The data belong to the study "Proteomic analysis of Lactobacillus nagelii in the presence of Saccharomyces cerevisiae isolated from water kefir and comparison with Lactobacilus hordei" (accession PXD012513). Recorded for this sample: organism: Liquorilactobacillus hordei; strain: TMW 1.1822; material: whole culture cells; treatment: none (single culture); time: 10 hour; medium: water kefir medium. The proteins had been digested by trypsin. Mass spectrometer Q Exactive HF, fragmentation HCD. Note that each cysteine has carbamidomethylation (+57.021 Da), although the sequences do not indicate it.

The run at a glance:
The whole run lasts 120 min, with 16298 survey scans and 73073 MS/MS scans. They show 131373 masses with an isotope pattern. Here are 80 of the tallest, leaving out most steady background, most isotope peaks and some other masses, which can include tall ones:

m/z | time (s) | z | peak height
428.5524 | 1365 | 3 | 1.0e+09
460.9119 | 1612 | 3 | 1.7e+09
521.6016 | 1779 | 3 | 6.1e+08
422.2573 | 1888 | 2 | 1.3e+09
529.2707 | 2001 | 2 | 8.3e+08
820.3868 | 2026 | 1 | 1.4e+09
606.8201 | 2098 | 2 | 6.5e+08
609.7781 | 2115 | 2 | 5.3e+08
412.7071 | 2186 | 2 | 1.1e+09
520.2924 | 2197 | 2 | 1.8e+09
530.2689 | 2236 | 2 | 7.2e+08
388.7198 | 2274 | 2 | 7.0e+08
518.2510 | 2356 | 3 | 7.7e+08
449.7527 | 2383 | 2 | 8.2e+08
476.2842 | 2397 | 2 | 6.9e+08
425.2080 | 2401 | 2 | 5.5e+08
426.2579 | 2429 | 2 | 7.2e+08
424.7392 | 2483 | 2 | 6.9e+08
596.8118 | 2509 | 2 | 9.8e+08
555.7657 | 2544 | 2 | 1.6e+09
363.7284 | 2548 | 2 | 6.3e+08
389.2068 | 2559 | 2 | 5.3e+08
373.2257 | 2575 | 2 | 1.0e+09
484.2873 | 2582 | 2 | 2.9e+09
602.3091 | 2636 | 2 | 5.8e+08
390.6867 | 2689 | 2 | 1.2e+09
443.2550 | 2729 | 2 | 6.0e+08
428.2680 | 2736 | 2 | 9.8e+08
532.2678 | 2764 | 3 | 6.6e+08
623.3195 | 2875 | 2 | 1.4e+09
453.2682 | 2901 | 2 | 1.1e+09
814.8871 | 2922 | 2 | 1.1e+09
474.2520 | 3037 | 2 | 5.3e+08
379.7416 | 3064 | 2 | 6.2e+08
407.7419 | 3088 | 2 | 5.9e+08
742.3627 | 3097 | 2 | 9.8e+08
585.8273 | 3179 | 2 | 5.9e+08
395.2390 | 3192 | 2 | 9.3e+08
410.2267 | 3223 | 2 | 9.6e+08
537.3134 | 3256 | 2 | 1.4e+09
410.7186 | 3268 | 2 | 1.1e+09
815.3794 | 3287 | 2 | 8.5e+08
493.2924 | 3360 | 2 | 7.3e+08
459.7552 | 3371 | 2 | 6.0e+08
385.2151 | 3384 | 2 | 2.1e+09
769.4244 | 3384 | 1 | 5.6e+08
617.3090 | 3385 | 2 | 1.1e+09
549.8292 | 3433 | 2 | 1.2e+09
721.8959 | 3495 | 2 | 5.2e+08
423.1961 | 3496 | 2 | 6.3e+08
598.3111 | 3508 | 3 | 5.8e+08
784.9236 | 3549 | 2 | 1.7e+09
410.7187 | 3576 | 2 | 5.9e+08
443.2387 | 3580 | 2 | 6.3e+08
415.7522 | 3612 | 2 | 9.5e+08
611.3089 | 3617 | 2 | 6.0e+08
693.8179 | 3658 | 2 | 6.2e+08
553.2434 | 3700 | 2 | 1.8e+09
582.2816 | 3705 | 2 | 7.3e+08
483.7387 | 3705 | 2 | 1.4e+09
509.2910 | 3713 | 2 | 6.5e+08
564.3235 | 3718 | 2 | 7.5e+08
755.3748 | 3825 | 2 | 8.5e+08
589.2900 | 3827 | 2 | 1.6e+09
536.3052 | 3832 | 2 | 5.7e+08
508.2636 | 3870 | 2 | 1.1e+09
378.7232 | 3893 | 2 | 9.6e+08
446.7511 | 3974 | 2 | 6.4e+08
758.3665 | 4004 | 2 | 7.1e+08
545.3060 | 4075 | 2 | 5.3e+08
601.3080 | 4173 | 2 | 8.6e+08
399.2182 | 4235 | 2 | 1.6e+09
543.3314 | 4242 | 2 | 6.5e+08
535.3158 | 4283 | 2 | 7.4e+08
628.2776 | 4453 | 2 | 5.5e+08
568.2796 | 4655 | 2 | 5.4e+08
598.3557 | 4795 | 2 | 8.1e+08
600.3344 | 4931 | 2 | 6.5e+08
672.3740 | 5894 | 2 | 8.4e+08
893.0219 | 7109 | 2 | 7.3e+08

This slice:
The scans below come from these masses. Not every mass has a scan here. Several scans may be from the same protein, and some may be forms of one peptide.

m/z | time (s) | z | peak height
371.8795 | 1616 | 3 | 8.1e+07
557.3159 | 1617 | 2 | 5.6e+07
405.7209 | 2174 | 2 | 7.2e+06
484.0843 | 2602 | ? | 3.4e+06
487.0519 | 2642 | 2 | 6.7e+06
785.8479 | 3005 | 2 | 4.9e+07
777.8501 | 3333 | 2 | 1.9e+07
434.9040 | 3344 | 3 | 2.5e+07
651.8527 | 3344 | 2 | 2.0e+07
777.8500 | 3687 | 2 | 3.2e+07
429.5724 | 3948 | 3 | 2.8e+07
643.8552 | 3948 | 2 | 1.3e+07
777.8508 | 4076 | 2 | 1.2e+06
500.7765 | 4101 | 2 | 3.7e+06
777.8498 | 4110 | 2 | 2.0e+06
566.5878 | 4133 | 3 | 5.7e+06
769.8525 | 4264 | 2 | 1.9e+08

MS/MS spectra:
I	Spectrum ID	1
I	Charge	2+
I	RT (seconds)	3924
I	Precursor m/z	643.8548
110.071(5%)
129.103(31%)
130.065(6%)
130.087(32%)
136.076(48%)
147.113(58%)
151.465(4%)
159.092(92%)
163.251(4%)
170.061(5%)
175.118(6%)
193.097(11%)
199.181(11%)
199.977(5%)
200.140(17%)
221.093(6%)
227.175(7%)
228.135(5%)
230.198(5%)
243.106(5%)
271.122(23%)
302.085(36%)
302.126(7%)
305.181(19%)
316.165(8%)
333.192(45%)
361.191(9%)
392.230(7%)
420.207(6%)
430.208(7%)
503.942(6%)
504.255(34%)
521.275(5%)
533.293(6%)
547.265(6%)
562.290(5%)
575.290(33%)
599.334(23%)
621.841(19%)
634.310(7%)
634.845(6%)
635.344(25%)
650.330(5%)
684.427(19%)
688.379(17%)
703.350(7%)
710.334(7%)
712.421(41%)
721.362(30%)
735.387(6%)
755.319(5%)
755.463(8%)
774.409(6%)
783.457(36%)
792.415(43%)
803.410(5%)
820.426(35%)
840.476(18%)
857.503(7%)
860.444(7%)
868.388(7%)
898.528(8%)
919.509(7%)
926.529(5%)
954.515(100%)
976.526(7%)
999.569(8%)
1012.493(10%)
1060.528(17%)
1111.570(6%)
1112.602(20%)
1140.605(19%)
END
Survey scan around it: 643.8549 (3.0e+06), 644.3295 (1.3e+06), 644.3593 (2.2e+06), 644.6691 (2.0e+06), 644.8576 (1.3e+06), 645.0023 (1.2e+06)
What each peak is:
147.113  y1 +K
333.192  y2 +W
504.255  y4 +GN
575.290  y5 +A
688.379  y6 +I
898.528  y8 +PI
999.569  y9 +T
599.334  b5
712.421  b6 +I
783.457  b7 +A
392.230  b7(2+)
840.476  b8 +G
954.515  b9 +N
1140.605  b10 +W
129.103  y1-H2O
130.087  y1-NH3
316.165  y2-NH3
430.208  y3-NH3
271.122  b2-NH3
562.290  b10-NH3(2+)
684.427  a6
755.463  a7
926.529  a9
1112.602  a10
634.845  prec-H2O(2+)
635.344  prec-NH3(2+)
199.181  internal II-CO
227.175  internal II
159.092  Imm-W
What it could be: {"MRTPIIAGNWK": 0.99}

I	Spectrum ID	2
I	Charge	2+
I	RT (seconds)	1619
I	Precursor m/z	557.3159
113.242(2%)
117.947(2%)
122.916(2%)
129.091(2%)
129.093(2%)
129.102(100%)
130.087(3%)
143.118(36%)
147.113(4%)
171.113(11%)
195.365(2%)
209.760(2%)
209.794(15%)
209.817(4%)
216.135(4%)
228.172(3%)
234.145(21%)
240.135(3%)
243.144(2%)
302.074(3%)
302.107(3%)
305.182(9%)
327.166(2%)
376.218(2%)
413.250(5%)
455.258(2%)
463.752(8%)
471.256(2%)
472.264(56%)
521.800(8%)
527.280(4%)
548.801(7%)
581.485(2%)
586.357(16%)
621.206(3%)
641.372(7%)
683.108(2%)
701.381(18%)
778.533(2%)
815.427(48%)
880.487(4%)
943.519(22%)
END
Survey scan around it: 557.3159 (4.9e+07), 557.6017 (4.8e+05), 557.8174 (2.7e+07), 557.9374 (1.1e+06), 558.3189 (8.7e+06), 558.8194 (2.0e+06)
What each peak is:
147.113  y1 +K
234.145  y2 +S
305.182  y3 +A
376.218  y4 +A
586.357  y6 +LP
701.381  y7 +D
815.427  y8 +N
943.519  y9 +K
472.264  y9(2+)
521.800  y10(2+) +V
171.113  b2 +AV
413.250  b4 +KN
880.487  b9
129.102  y1-H2O
130.087  y1-NH3
216.135  y2-H2O
455.258  y5-H2O
463.752  y9-NH3(2+)
143.118  a2
548.801  prec-NH3(2+)
228.172  internal VK
240.135  internal PAA
243.144  internal KN
327.166  internal PAAS
471.256  internal KNDL
What it could be: {"AVKNDLPAASK": 0.99}

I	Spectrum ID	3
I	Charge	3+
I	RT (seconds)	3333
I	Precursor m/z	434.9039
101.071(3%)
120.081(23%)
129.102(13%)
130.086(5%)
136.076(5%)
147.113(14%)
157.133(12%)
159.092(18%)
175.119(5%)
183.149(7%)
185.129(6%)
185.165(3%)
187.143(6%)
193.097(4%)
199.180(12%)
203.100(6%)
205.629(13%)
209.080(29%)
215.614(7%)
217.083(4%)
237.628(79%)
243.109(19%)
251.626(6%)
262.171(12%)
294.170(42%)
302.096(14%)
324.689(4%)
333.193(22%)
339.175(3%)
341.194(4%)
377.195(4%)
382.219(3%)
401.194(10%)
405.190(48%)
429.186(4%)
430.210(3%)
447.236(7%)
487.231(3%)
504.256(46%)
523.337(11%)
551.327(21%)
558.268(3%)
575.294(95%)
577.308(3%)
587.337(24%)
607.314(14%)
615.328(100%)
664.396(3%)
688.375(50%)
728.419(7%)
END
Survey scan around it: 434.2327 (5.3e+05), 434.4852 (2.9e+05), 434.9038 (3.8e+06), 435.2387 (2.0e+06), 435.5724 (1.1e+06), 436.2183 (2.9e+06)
Compared with scan 1, the neutral mass is about 15.99 Da heavier. The peaks in common include scan 1's y1, y2, y4, y5 and y6. Shifted by that mass: scan 1's b5 to 615.328, b6 to 728.419.
What each peak is:
147.113  y1 +K
333.193  y2 +W
447.236  y3 +N
504.256  y4 +G
575.294  y5 +A
688.375  y6 +I
405.190  b3 +M[+15.9949]RT
203.100  b3(2+)
251.626  b4(2+) +P
615.328  b5 +I
728.419  b6 +I
129.102  y1-H2O
130.086  y1-NH3
430.210  y3-NH3
487.231  y4-NH3
558.268  y5-NH3
341.194  b3-CH4SO
243.109  b4-NH3(2+)
551.327  b5-CH4SO
377.195  a3
587.337  a5
157.133  internal IA-CO
185.129  internal IA
429.186  internal AGNW
159.092  Imm-W
What it could be: {"M[+15.9949]RTPIIAGNWK": 0.99}

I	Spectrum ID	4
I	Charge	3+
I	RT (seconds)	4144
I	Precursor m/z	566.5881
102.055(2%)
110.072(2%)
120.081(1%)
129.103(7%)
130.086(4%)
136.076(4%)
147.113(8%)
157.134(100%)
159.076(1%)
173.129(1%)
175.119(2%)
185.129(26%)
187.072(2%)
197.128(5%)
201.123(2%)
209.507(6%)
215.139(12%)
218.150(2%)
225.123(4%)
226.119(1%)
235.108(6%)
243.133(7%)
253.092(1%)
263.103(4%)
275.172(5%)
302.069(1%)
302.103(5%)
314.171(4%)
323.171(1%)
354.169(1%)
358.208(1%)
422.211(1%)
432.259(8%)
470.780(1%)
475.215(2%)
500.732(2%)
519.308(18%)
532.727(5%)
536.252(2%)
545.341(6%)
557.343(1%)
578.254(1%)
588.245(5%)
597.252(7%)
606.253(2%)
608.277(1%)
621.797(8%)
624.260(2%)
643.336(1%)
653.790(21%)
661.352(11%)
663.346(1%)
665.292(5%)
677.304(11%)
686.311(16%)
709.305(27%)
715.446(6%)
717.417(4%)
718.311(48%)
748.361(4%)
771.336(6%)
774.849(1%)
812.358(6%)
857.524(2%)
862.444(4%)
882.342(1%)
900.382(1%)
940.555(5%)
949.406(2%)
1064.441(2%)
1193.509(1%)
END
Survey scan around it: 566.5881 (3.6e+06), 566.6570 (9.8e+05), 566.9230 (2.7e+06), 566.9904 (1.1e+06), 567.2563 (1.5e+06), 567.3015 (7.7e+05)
What each peak is: none
What it could be: none found

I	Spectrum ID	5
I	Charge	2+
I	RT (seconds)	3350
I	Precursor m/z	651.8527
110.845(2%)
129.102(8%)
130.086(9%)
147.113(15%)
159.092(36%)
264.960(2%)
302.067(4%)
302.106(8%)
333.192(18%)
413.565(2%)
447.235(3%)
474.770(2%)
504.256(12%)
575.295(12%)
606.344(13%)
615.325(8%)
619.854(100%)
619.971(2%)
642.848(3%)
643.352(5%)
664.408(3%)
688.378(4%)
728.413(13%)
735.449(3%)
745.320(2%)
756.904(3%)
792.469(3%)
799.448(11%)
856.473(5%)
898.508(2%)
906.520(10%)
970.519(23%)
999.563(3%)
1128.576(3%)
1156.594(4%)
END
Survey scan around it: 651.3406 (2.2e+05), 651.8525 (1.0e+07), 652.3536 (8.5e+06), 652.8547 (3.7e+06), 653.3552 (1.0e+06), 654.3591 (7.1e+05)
Same neutral mass as scan 3, at another charge and at about the same time. The peaks in common include scan 3's b5, b6, y1, y2, y3, y4, y5 and y6.
What each peak is:
147.113  y1 +K
333.192  y2 +W
447.235  y3 +N
504.256  y4 +G
575.295  y5 +A
688.378  y6 +I
898.508  y8 +PI
999.563  y9 +T
615.325  b5
728.413  b6 +I
799.448  b7 +A
856.473  b8 +G
970.519  b9 +N
1156.594  b10 +W
129.102  y1-H2O
130.086  y1-NH3
735.449  b7-CH4SO
792.469  b8-CH4SO
906.520  b9-CH4SO
619.854  prec-CH4SO(2+)
642.848  prec-H2O(2+)
159.092  Imm-W
643.352  prec-H2O(2+) M+1
What it could be: {"M[+15.9949]RTPIIAGNWK": 0.99}

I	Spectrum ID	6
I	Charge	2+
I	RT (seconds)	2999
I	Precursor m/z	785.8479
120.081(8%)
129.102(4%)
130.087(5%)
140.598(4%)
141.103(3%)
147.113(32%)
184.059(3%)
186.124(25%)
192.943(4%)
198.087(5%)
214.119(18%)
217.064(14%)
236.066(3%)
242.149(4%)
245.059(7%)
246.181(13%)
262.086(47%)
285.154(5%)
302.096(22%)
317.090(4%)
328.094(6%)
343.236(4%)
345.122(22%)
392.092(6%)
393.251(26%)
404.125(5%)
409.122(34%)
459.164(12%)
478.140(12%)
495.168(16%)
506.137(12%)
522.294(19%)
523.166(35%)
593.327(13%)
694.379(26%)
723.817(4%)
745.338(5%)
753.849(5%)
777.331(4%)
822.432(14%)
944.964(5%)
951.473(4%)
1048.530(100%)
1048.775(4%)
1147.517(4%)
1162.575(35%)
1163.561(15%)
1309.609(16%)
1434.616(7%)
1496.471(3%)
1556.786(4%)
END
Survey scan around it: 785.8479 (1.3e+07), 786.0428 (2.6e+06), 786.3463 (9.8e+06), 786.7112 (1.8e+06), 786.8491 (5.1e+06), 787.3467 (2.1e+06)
What each peak is:
147.113  y1 +K
246.181  y2 +V
393.251  y3 +F
522.294  y4 +E
593.327  y5 +A
694.379  y6 +T
822.432  y7 +Q
951.473  y8 +E
1048.530  y9 +P
1162.575  y10 +N
1309.609  y11 +M[+15.9949]
262.086  b2 +M[+15.9949]N
409.122  b3 +M[+15.9949]
523.166  b4 +N
129.102  y1-H2O
130.087  y1-NH3
198.087  b2-CH4SO
245.059  b2-NH3
345.122  b3-CH4SO
392.092  b3-NH3
459.164  b4-CH4SO
506.137  b4-NH3
495.168  a4
753.849  prec-CH4SO(2+)
777.331  prec-NH3(2+)
120.081  Imm-F
What it could be: {"M[+15.9949]NM[+15.9949]NPEQTAEFVK": 0.99}

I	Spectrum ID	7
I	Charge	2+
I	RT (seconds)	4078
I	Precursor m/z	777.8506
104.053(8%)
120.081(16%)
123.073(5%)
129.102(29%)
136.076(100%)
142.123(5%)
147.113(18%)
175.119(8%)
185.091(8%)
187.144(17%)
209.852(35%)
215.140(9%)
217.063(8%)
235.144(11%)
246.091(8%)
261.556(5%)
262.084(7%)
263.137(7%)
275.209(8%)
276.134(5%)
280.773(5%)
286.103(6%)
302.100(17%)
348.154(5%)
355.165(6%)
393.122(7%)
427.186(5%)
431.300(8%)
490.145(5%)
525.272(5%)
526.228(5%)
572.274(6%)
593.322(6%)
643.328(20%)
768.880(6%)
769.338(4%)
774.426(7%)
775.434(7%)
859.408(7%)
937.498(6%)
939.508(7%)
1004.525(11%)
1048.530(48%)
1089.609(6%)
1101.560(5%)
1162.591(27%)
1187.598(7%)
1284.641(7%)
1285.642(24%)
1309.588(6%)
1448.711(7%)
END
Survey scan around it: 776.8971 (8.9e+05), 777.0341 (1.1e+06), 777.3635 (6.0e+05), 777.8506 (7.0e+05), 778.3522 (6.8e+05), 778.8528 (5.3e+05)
Relative to scan 6, this peptide measures about 15.99 Da lighter. The peaks in common include scan 6's y1, y5, y9, y10 and y11. Shifted by that mass: scan 6's b2 to 246.091, b3 to 393.122.
What each peak is:
147.113  y1 +K
593.322  y5
1048.530  y9
1162.591  y10 +N
1309.588  y11 +M[+15.9949]
246.091  b2 +MN
393.122  b3 +M[+15.9949]
129.102  y1-H2O
490.145  b4-NH3
769.338  prec-NH3(2+)
348.154  internal AEF
104.053  Imm-M
120.081  Imm-F
What it could be: {"MNM[+15.9949]NPEQTAEFVK": 0.80, "M[+15.9949]NMNPEQTAEFVK": 0.10}
Probable co-eluting peptide: LTDSM[+15.9949]M[+15.9949]GIYPSYYEVDGVKK/3 at m/z 776.70, with b2 215.140, y2 275.209, y4 431.300, y8 937.498, y10 1187.598, y11 1284.641

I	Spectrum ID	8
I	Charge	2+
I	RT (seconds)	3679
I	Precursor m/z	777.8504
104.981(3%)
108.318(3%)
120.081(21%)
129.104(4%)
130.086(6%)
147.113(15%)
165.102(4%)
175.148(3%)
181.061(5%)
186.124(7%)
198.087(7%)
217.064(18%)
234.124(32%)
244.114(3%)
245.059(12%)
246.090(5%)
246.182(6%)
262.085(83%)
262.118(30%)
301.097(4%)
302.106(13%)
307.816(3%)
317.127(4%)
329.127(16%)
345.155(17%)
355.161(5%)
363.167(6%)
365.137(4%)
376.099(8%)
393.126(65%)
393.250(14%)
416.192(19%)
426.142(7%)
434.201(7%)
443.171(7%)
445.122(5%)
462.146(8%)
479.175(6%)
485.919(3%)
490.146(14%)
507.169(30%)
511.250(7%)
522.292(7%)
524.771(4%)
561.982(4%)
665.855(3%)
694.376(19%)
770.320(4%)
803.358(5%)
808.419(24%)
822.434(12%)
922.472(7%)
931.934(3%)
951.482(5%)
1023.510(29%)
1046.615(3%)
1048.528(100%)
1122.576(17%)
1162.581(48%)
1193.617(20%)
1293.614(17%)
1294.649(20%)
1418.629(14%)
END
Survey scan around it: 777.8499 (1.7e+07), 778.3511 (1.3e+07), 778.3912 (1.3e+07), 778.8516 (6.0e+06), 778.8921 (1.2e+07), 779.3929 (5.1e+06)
Compared with scan 6, this peptide measures about 15.99 Da lighter. The peaks in common include scan 6's y2, y3, y4, y6, y7, y8, y9 and y10. Shifted by that mass: that scan's b3 to 393.126, b4 to 507.169, y11 to 1293.614.
What each peak is:
147.113  y1 +K
246.182  y2 +V
393.250  y3 +F
522.292  y4 +E
694.376  y6 +TA
822.434  y7 +Q
951.482  y8 +E
1048.528  y9 +P
524.771  y9(2+)
1162.581  y10 +N
1293.614  y11 +M
262.085  b2 +M[+15.9949]N
393.126  b3 +M
507.169  b4 +N
129.104  y1-H2O
130.086  y1-NH3
198.087  b2-CH4SO
245.059  b2-NH3
329.127  b3-CH4SO
376.099  b3-NH3
443.171  b4-CH4SO
490.146  b4-NH3
479.175  a4
246.090  internal NM
355.161  internal PEQ
120.081  Imm-F
What it could be: {"M[+15.9949]NMNPEQTAEFVK": 0.99}
Probable co-eluting peptide: NFTAVTNPTVNSYK/2 at m/z 778.39, with b2 262.118, b3 363.167, b4 434.201, y4 511.250, y7 808.419, y9 1023.510, y10 1122.576, y11 1193.617

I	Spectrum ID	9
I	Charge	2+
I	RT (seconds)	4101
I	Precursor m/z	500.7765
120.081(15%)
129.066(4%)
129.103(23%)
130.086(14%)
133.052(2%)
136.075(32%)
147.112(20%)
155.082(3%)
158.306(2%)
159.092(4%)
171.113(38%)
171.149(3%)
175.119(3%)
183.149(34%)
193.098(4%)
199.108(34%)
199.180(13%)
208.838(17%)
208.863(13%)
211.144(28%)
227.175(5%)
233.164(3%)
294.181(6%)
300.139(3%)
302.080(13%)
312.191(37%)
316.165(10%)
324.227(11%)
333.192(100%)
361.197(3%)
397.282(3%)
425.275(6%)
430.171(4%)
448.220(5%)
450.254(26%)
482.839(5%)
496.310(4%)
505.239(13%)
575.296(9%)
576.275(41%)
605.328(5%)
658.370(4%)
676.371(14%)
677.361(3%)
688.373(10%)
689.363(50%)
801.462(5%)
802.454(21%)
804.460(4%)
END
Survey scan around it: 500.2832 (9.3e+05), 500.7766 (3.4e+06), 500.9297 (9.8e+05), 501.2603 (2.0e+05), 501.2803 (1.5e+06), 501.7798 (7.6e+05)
What each peak is:
147.112  y1 +K
333.192  y2 +W
448.220  y3 +N[+0.9840]
505.239  y4 +G
576.275  y5 +A
689.363  y6 +I
802.454  y7 +I
450.254  y8(2+) +P
199.108  b2 +TP
312.191  b3 +I
425.275  b4 +I
496.310  b5 +A
129.103  y1-H2O
130.086  y1-NH3
316.165  y2-NH3
294.181  b3-H2O
171.113  a2
397.282  a4
129.066  internal AG
183.149  internal PI-CO
199.180  internal II-CO
211.144  internal PI
227.175  internal II
324.227  internal PII
430.171  internal AGN[+0.9840]W
159.092  Imm-W
What it could be: {"TPIIAGN[+0.9840]WK": 0.99}

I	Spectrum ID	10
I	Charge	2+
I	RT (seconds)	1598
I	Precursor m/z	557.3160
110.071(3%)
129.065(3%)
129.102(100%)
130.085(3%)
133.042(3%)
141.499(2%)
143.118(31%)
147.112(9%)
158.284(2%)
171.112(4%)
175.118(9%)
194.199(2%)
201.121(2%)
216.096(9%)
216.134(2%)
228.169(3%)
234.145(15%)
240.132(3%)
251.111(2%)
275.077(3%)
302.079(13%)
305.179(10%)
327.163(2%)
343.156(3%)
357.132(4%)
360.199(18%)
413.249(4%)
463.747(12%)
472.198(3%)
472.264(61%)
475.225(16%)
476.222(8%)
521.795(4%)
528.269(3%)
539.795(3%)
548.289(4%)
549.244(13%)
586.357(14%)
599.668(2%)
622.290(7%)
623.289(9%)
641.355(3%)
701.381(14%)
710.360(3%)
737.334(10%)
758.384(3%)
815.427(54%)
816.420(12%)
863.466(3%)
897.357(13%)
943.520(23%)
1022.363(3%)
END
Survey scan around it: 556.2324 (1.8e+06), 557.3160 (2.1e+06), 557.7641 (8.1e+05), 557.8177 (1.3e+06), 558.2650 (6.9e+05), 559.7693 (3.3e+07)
The same precursor as scan 2 and at about the same time. The peaks in common include scan 2's y2, y3, y6, y7, y8, y9, y9(2+) and y10(2+).
What each peak is:
147.112  y1 +K
234.145  y2 +S
305.179  y3 +A
586.357  y6 +LPA
701.381  y7 +D
815.427  y8 +N
943.520  y9 +K
472.264  y9(2+)
521.795  y10(2+) +V
171.112  b2 +AV
413.249  b4 +KN
528.269  b5 +D
641.355  b6 +L
129.102  y1-H2O
130.085  y1-NH3
216.134  y2-H2O
463.747  y9-NH3(2+)
863.466  b9-NH3
143.118  a2
228.169  internal VK
240.132  internal PAA
327.163  internal PAAS
What it could be: {"AVKNDLPAASK": 0.99}

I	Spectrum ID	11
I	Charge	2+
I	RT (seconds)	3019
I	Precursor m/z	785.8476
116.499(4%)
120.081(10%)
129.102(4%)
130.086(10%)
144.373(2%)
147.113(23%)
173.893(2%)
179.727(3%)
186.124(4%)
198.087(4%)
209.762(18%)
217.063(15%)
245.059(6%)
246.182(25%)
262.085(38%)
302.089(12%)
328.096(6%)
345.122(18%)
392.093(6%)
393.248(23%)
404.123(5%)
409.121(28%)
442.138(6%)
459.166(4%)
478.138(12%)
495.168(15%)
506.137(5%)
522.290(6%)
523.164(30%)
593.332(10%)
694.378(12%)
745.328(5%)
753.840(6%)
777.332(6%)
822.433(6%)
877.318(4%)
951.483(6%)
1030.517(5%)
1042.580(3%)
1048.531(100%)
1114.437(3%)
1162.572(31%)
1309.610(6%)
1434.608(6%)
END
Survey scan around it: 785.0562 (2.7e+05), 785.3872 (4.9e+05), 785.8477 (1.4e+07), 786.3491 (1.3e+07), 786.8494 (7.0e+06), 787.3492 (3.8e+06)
The same precursor as scan 6 and at about the same time. The peaks in common include that scan's y4, y5, y6, y7, y8, y9, y10 and y11.
What each peak is:
147.113  y1 +K
246.182  y2 +V
393.248  y3 +F
522.290  y4 +E
593.332  y5 +A
694.378  y6 +T
822.433  y7 +Q
951.483  y8 +E
1048.531  y9 +P
1162.572  y10 +N
1309.610  y11 +M[+15.9949]
262.085  b2 +M[+15.9949]N
409.121  b3 +M[+15.9949]
523.164  b4 +N
877.318  b7 +PEQ
129.102  y1-H2O
130.086  y1-NH3
1030.517  y9-H2O
198.087  b2-CH4SO
245.059  b2-NH3
345.122  b3-CH4SO
392.093  b3-NH3
459.166  b4-CH4SO
506.137  b4-NH3
495.168  a4
777.332  prec-NH3(2+)
120.081  Imm-F
What it could be: {"M[+15.9949]NM[+15.9949]NPEQTAEFVK": 0.99}

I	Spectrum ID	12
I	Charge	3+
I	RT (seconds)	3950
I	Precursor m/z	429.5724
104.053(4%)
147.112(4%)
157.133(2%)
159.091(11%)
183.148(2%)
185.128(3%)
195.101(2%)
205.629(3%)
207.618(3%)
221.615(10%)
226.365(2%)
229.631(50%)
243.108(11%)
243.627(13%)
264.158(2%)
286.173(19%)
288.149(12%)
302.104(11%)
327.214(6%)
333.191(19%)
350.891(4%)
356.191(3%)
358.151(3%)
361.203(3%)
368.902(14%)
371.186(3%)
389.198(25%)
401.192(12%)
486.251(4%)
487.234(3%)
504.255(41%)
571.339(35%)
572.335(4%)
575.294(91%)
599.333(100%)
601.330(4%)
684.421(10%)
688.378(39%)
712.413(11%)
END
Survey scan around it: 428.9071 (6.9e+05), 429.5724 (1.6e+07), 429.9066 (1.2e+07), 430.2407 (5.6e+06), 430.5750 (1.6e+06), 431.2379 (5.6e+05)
Same neutral mass as scan 1, at another charge and at about the same time. The peaks in common include that scan's b5, b6, y1, y2, y4, y5 and y6.
What each peak is:
147.112  y1 +K
333.191  y2 +W
504.255  y4 +GN
575.294  y5 +A
688.378  y6 +I
288.149  b2 +MR
389.198  b3 +T
195.101  b3(2+)
486.251  b4 +P
243.627  b4(2+)
599.333  b5 +I
712.413  b6 +I
487.234  y4-NH3
371.186  b3-H2O
361.203  a3
571.339  a5
684.421  a6
157.133  internal IA-CO
185.128  internal IA
243.108  internal AGN
356.191  internal IAGN
358.151  internal GNW
104.053  Imm-M
159.091  Imm-W
What it could be: {"MRTPIIAGNWK": 0.99}

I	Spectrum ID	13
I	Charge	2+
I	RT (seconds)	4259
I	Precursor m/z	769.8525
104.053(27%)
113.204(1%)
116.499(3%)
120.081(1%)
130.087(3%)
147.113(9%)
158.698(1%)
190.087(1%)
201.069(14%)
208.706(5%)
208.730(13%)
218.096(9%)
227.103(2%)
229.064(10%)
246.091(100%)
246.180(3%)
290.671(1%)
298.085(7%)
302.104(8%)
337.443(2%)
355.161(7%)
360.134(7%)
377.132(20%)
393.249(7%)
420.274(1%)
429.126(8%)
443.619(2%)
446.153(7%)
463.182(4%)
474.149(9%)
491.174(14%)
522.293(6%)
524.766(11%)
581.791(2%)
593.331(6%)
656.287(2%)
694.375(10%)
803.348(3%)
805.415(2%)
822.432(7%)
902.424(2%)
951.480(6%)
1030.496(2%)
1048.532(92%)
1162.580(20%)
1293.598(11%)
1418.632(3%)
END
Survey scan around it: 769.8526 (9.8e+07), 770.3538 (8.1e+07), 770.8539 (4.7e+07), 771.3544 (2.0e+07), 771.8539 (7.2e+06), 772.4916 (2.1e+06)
Relative to scan 8, the neutral mass is about 16.00 Da lighter. The peaks in common include scan 8's y4, y6, y7, y8, y9, y9(2+), y10 and y11. Shifted by that mass: scan 8's b2 to 246.091, b3 to 377.132, b4 to 491.174.
What each peak is:
147.113  y1 +K
246.180  y2 +V
393.249  y3 +F
522.293  y4 +E
593.331  y5 +A
694.375  y6 +T
822.432  y7 +Q
951.480  y8 +E
1048.532  y9 +P
524.766  y9(2+)
1162.580  y10 +N
581.791  y10(2+)
1293.598  y11 +M
246.091  b2 +MN
377.132  b3 +M
491.174  b4 +N
130.087  y1-NH3
805.415  y7-NH3
229.064  b2-NH3
474.149  b4-NH3
218.096  a2
463.182  a4
227.103  internal PE
355.161  internal PEQ
360.134  internal NMN
656.287  internal PEQTAE
104.053  Imm-M
120.081  Imm-F
What it could be: {"MNMNPEQTAEFVK": 0.99}

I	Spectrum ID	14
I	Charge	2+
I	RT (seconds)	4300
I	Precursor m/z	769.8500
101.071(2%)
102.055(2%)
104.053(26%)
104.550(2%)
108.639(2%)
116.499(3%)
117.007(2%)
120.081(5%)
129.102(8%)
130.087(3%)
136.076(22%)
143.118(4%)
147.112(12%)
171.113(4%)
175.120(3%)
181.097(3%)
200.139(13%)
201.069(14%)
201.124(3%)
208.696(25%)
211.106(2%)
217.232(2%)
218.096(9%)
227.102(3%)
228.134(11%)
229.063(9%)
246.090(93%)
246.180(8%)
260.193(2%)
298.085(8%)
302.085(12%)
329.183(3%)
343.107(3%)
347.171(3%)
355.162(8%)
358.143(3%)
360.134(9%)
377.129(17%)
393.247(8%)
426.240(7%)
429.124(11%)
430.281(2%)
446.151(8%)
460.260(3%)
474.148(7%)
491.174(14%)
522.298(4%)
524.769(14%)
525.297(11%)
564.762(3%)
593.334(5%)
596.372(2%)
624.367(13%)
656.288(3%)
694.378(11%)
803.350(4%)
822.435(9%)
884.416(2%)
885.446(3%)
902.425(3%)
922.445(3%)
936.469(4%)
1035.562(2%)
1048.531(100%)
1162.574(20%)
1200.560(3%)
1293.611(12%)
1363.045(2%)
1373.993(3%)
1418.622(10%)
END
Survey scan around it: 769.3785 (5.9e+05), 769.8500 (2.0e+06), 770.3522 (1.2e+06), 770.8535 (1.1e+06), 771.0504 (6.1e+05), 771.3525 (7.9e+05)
The same precursor as scan 13. Shared peaks include scan 13's y4, y5, y6, y7, y9, y9(2+), y10 and y11.
What each peak is:
147.112  y1 +K
246.180  y2 +V
393.247  y3 +F
522.298  y4 +E
593.334  y5 +A
694.378  y6 +T
822.435  y7 +Q
1048.531  y9 +PE
524.769  y9(2+)
1162.574  y10 +N
1293.611  y11 +M
246.090  b2 +MN
377.129  b3 +M
491.174  b4 +N
129.102  y1-H2O
130.087  y1-NH3
229.063  b2-NH3
474.148  b4-NH3
218.096  a2
227.102  internal PE
355.162  internal PEQ
360.134  internal NMN
656.288  internal PEQTAE
101.071  Imm-Q
102.055  Imm-E
104.053  Imm-M
120.081  Imm-F
What it could be: {"MNMNPEQTAEFVK": 0.99}

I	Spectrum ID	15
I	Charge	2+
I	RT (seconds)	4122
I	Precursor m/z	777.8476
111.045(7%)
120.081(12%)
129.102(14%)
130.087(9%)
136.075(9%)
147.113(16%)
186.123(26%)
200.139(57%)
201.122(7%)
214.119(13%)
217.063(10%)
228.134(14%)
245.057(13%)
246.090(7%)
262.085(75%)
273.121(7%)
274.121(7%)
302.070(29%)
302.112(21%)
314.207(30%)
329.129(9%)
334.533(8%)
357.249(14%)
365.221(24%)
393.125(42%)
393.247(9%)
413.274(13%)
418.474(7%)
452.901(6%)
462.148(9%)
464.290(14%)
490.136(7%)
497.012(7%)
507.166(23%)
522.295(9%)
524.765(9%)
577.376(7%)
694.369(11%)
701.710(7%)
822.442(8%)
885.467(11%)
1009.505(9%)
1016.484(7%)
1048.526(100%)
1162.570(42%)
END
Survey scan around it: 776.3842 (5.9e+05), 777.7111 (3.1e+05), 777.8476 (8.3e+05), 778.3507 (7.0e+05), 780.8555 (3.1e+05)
Same precursor as scan 8, but 7 min later. The peaks in common include scan 8's y1, y3, y4, y6, y7, y9, y9(2+) and y10.
What each peak is:
147.113  y1 +K
393.247  y3 +FV
522.295  y4 +E
694.369  y6 +TA
822.442  y7 +Q
1048.526  y9 +PE
524.765  y9(2+)
1162.570  y10 +N
262.085  b2 +M[+15.9949]N
393.125  b3 +M
507.166  b4 +N
129.102  y1-H2O
130.087  y1-NH3
245.057  b2-NH3
329.129  b3-CH4SO
490.136  b4-NH3
246.090  internal NM
120.081  Imm-F
What it could be: {"M[+15.9949]NMNPEQTAEFVK": 0.98}

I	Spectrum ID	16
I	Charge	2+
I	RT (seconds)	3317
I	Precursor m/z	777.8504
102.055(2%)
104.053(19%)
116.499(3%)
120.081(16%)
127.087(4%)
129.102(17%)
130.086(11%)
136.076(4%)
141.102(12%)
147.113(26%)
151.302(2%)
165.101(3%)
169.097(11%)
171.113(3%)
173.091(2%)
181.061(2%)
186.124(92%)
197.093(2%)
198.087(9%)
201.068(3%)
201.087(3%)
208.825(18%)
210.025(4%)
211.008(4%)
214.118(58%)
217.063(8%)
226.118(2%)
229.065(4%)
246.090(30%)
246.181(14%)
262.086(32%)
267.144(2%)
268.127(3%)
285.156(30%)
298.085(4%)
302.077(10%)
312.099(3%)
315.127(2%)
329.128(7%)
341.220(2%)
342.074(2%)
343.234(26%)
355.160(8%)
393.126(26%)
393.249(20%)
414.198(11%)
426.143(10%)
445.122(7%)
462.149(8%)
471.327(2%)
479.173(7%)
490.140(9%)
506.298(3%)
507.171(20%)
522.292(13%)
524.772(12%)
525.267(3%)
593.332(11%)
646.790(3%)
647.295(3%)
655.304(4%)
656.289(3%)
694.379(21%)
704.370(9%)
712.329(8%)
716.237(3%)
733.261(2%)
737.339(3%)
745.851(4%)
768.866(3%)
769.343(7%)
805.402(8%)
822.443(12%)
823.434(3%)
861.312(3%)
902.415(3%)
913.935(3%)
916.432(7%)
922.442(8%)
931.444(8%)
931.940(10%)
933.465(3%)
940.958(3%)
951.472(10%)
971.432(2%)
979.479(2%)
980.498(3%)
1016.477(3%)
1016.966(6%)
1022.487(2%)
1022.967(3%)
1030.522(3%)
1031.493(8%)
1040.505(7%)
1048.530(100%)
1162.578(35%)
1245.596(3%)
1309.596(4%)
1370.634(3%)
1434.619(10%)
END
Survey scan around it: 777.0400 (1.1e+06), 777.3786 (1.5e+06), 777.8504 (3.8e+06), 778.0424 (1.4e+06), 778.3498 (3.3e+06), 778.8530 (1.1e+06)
Same precursor as scan 8, but 6 min earlier. A modification may sit on another residue here, which would move the fragments between the two sites. Recurring here: scan 8's y3, y4, y6, y7, y8, y9, y9(2+) and y10.
What each peak is:
147.113  y1 +K
246.181  y2 +V
393.249  y3 +F
522.292  y4 +E
593.332  y5 +A
694.379  y6 +T
822.443  y7 +Q
951.472  y8 +E
1048.530  y9 +P
524.772  y9(2+)
1162.578  y10 +N
1309.596  y11 +M[+15.9949]
655.304  y11(2+)
712.329  y12(2+) +N
246.090  b2 +MN
393.126  b3 +M[+15.9949]
507.171  b4 +N
733.261  b6 +PE
861.312  b7 +Q
129.102  y1-H2O
130.086  y1-NH3
805.402  y7-NH3
933.465  y8-H2O
1030.522  y9-H2O
1031.493  y9-NH3
646.790  y11-NH3(2+)
229.065  b2-NH3
329.128  b3-CH4SO
490.140  b4-NH3
716.237  b6-NH3
479.173  a4
745.851  prec-CH4SO(2+)
769.343  prec-NH3(2+)
173.091  internal TA
201.087  internal AE
262.086  internal NM[+15.9949]
355.160  internal PEQ
656.289  internal PEQTAE
102.055  Imm-E
104.053  Imm-M
120.081  Imm-F
647.295  y11-NH3(2+) M+1
What it could be: {"MNM[+15.9949]NPEQTAEFVK": 0.99}

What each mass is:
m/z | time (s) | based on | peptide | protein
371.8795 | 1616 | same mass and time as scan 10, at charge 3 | AVKNDLPAASK | tpiA
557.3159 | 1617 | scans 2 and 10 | AVKNDLPAASK | tpiA
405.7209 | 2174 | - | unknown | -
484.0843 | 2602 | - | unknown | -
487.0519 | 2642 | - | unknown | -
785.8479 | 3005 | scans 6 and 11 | M[+15.9949]NM[+15.9949]NPEQTAEFVK | tpiA
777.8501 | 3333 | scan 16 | MNM[+15.9949]NPEQTAEFVK | tpiA
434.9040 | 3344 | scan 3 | M[+15.9949]RTPIIAGNWK | tpiA
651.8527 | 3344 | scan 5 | M[+15.9949]RTPIIAGNWK | tpiA
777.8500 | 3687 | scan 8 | M[+15.9949]NMNPEQTAEFVK | tpiA
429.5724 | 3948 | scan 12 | MRTPIIAGNWK | tpiA
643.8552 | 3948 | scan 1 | MRTPIIAGNWK | tpiA
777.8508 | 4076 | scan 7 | MNM[+15.9949]NPEQTAEFVK (site uncertain) | tpiA
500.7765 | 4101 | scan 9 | TPIIAGN[+0.9840]WK | tpiA
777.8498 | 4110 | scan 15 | M[+15.9949]NMNPEQTAEFVK | tpiA
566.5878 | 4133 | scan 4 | unknown | -
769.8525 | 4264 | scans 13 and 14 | MNMNPEQTAEFVK | tpiA

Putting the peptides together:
- Scans 1, 2, 3, 5, 6, 7, 8, 9, 10, 11, 12, 13, 14, 15 and 16: 4 peptides of Triosephosphate isomerase (tpiA, A0A3S6QSM0, Liquorilactobacillus hordei). These scans cover residues 1-35 of its 251 residues.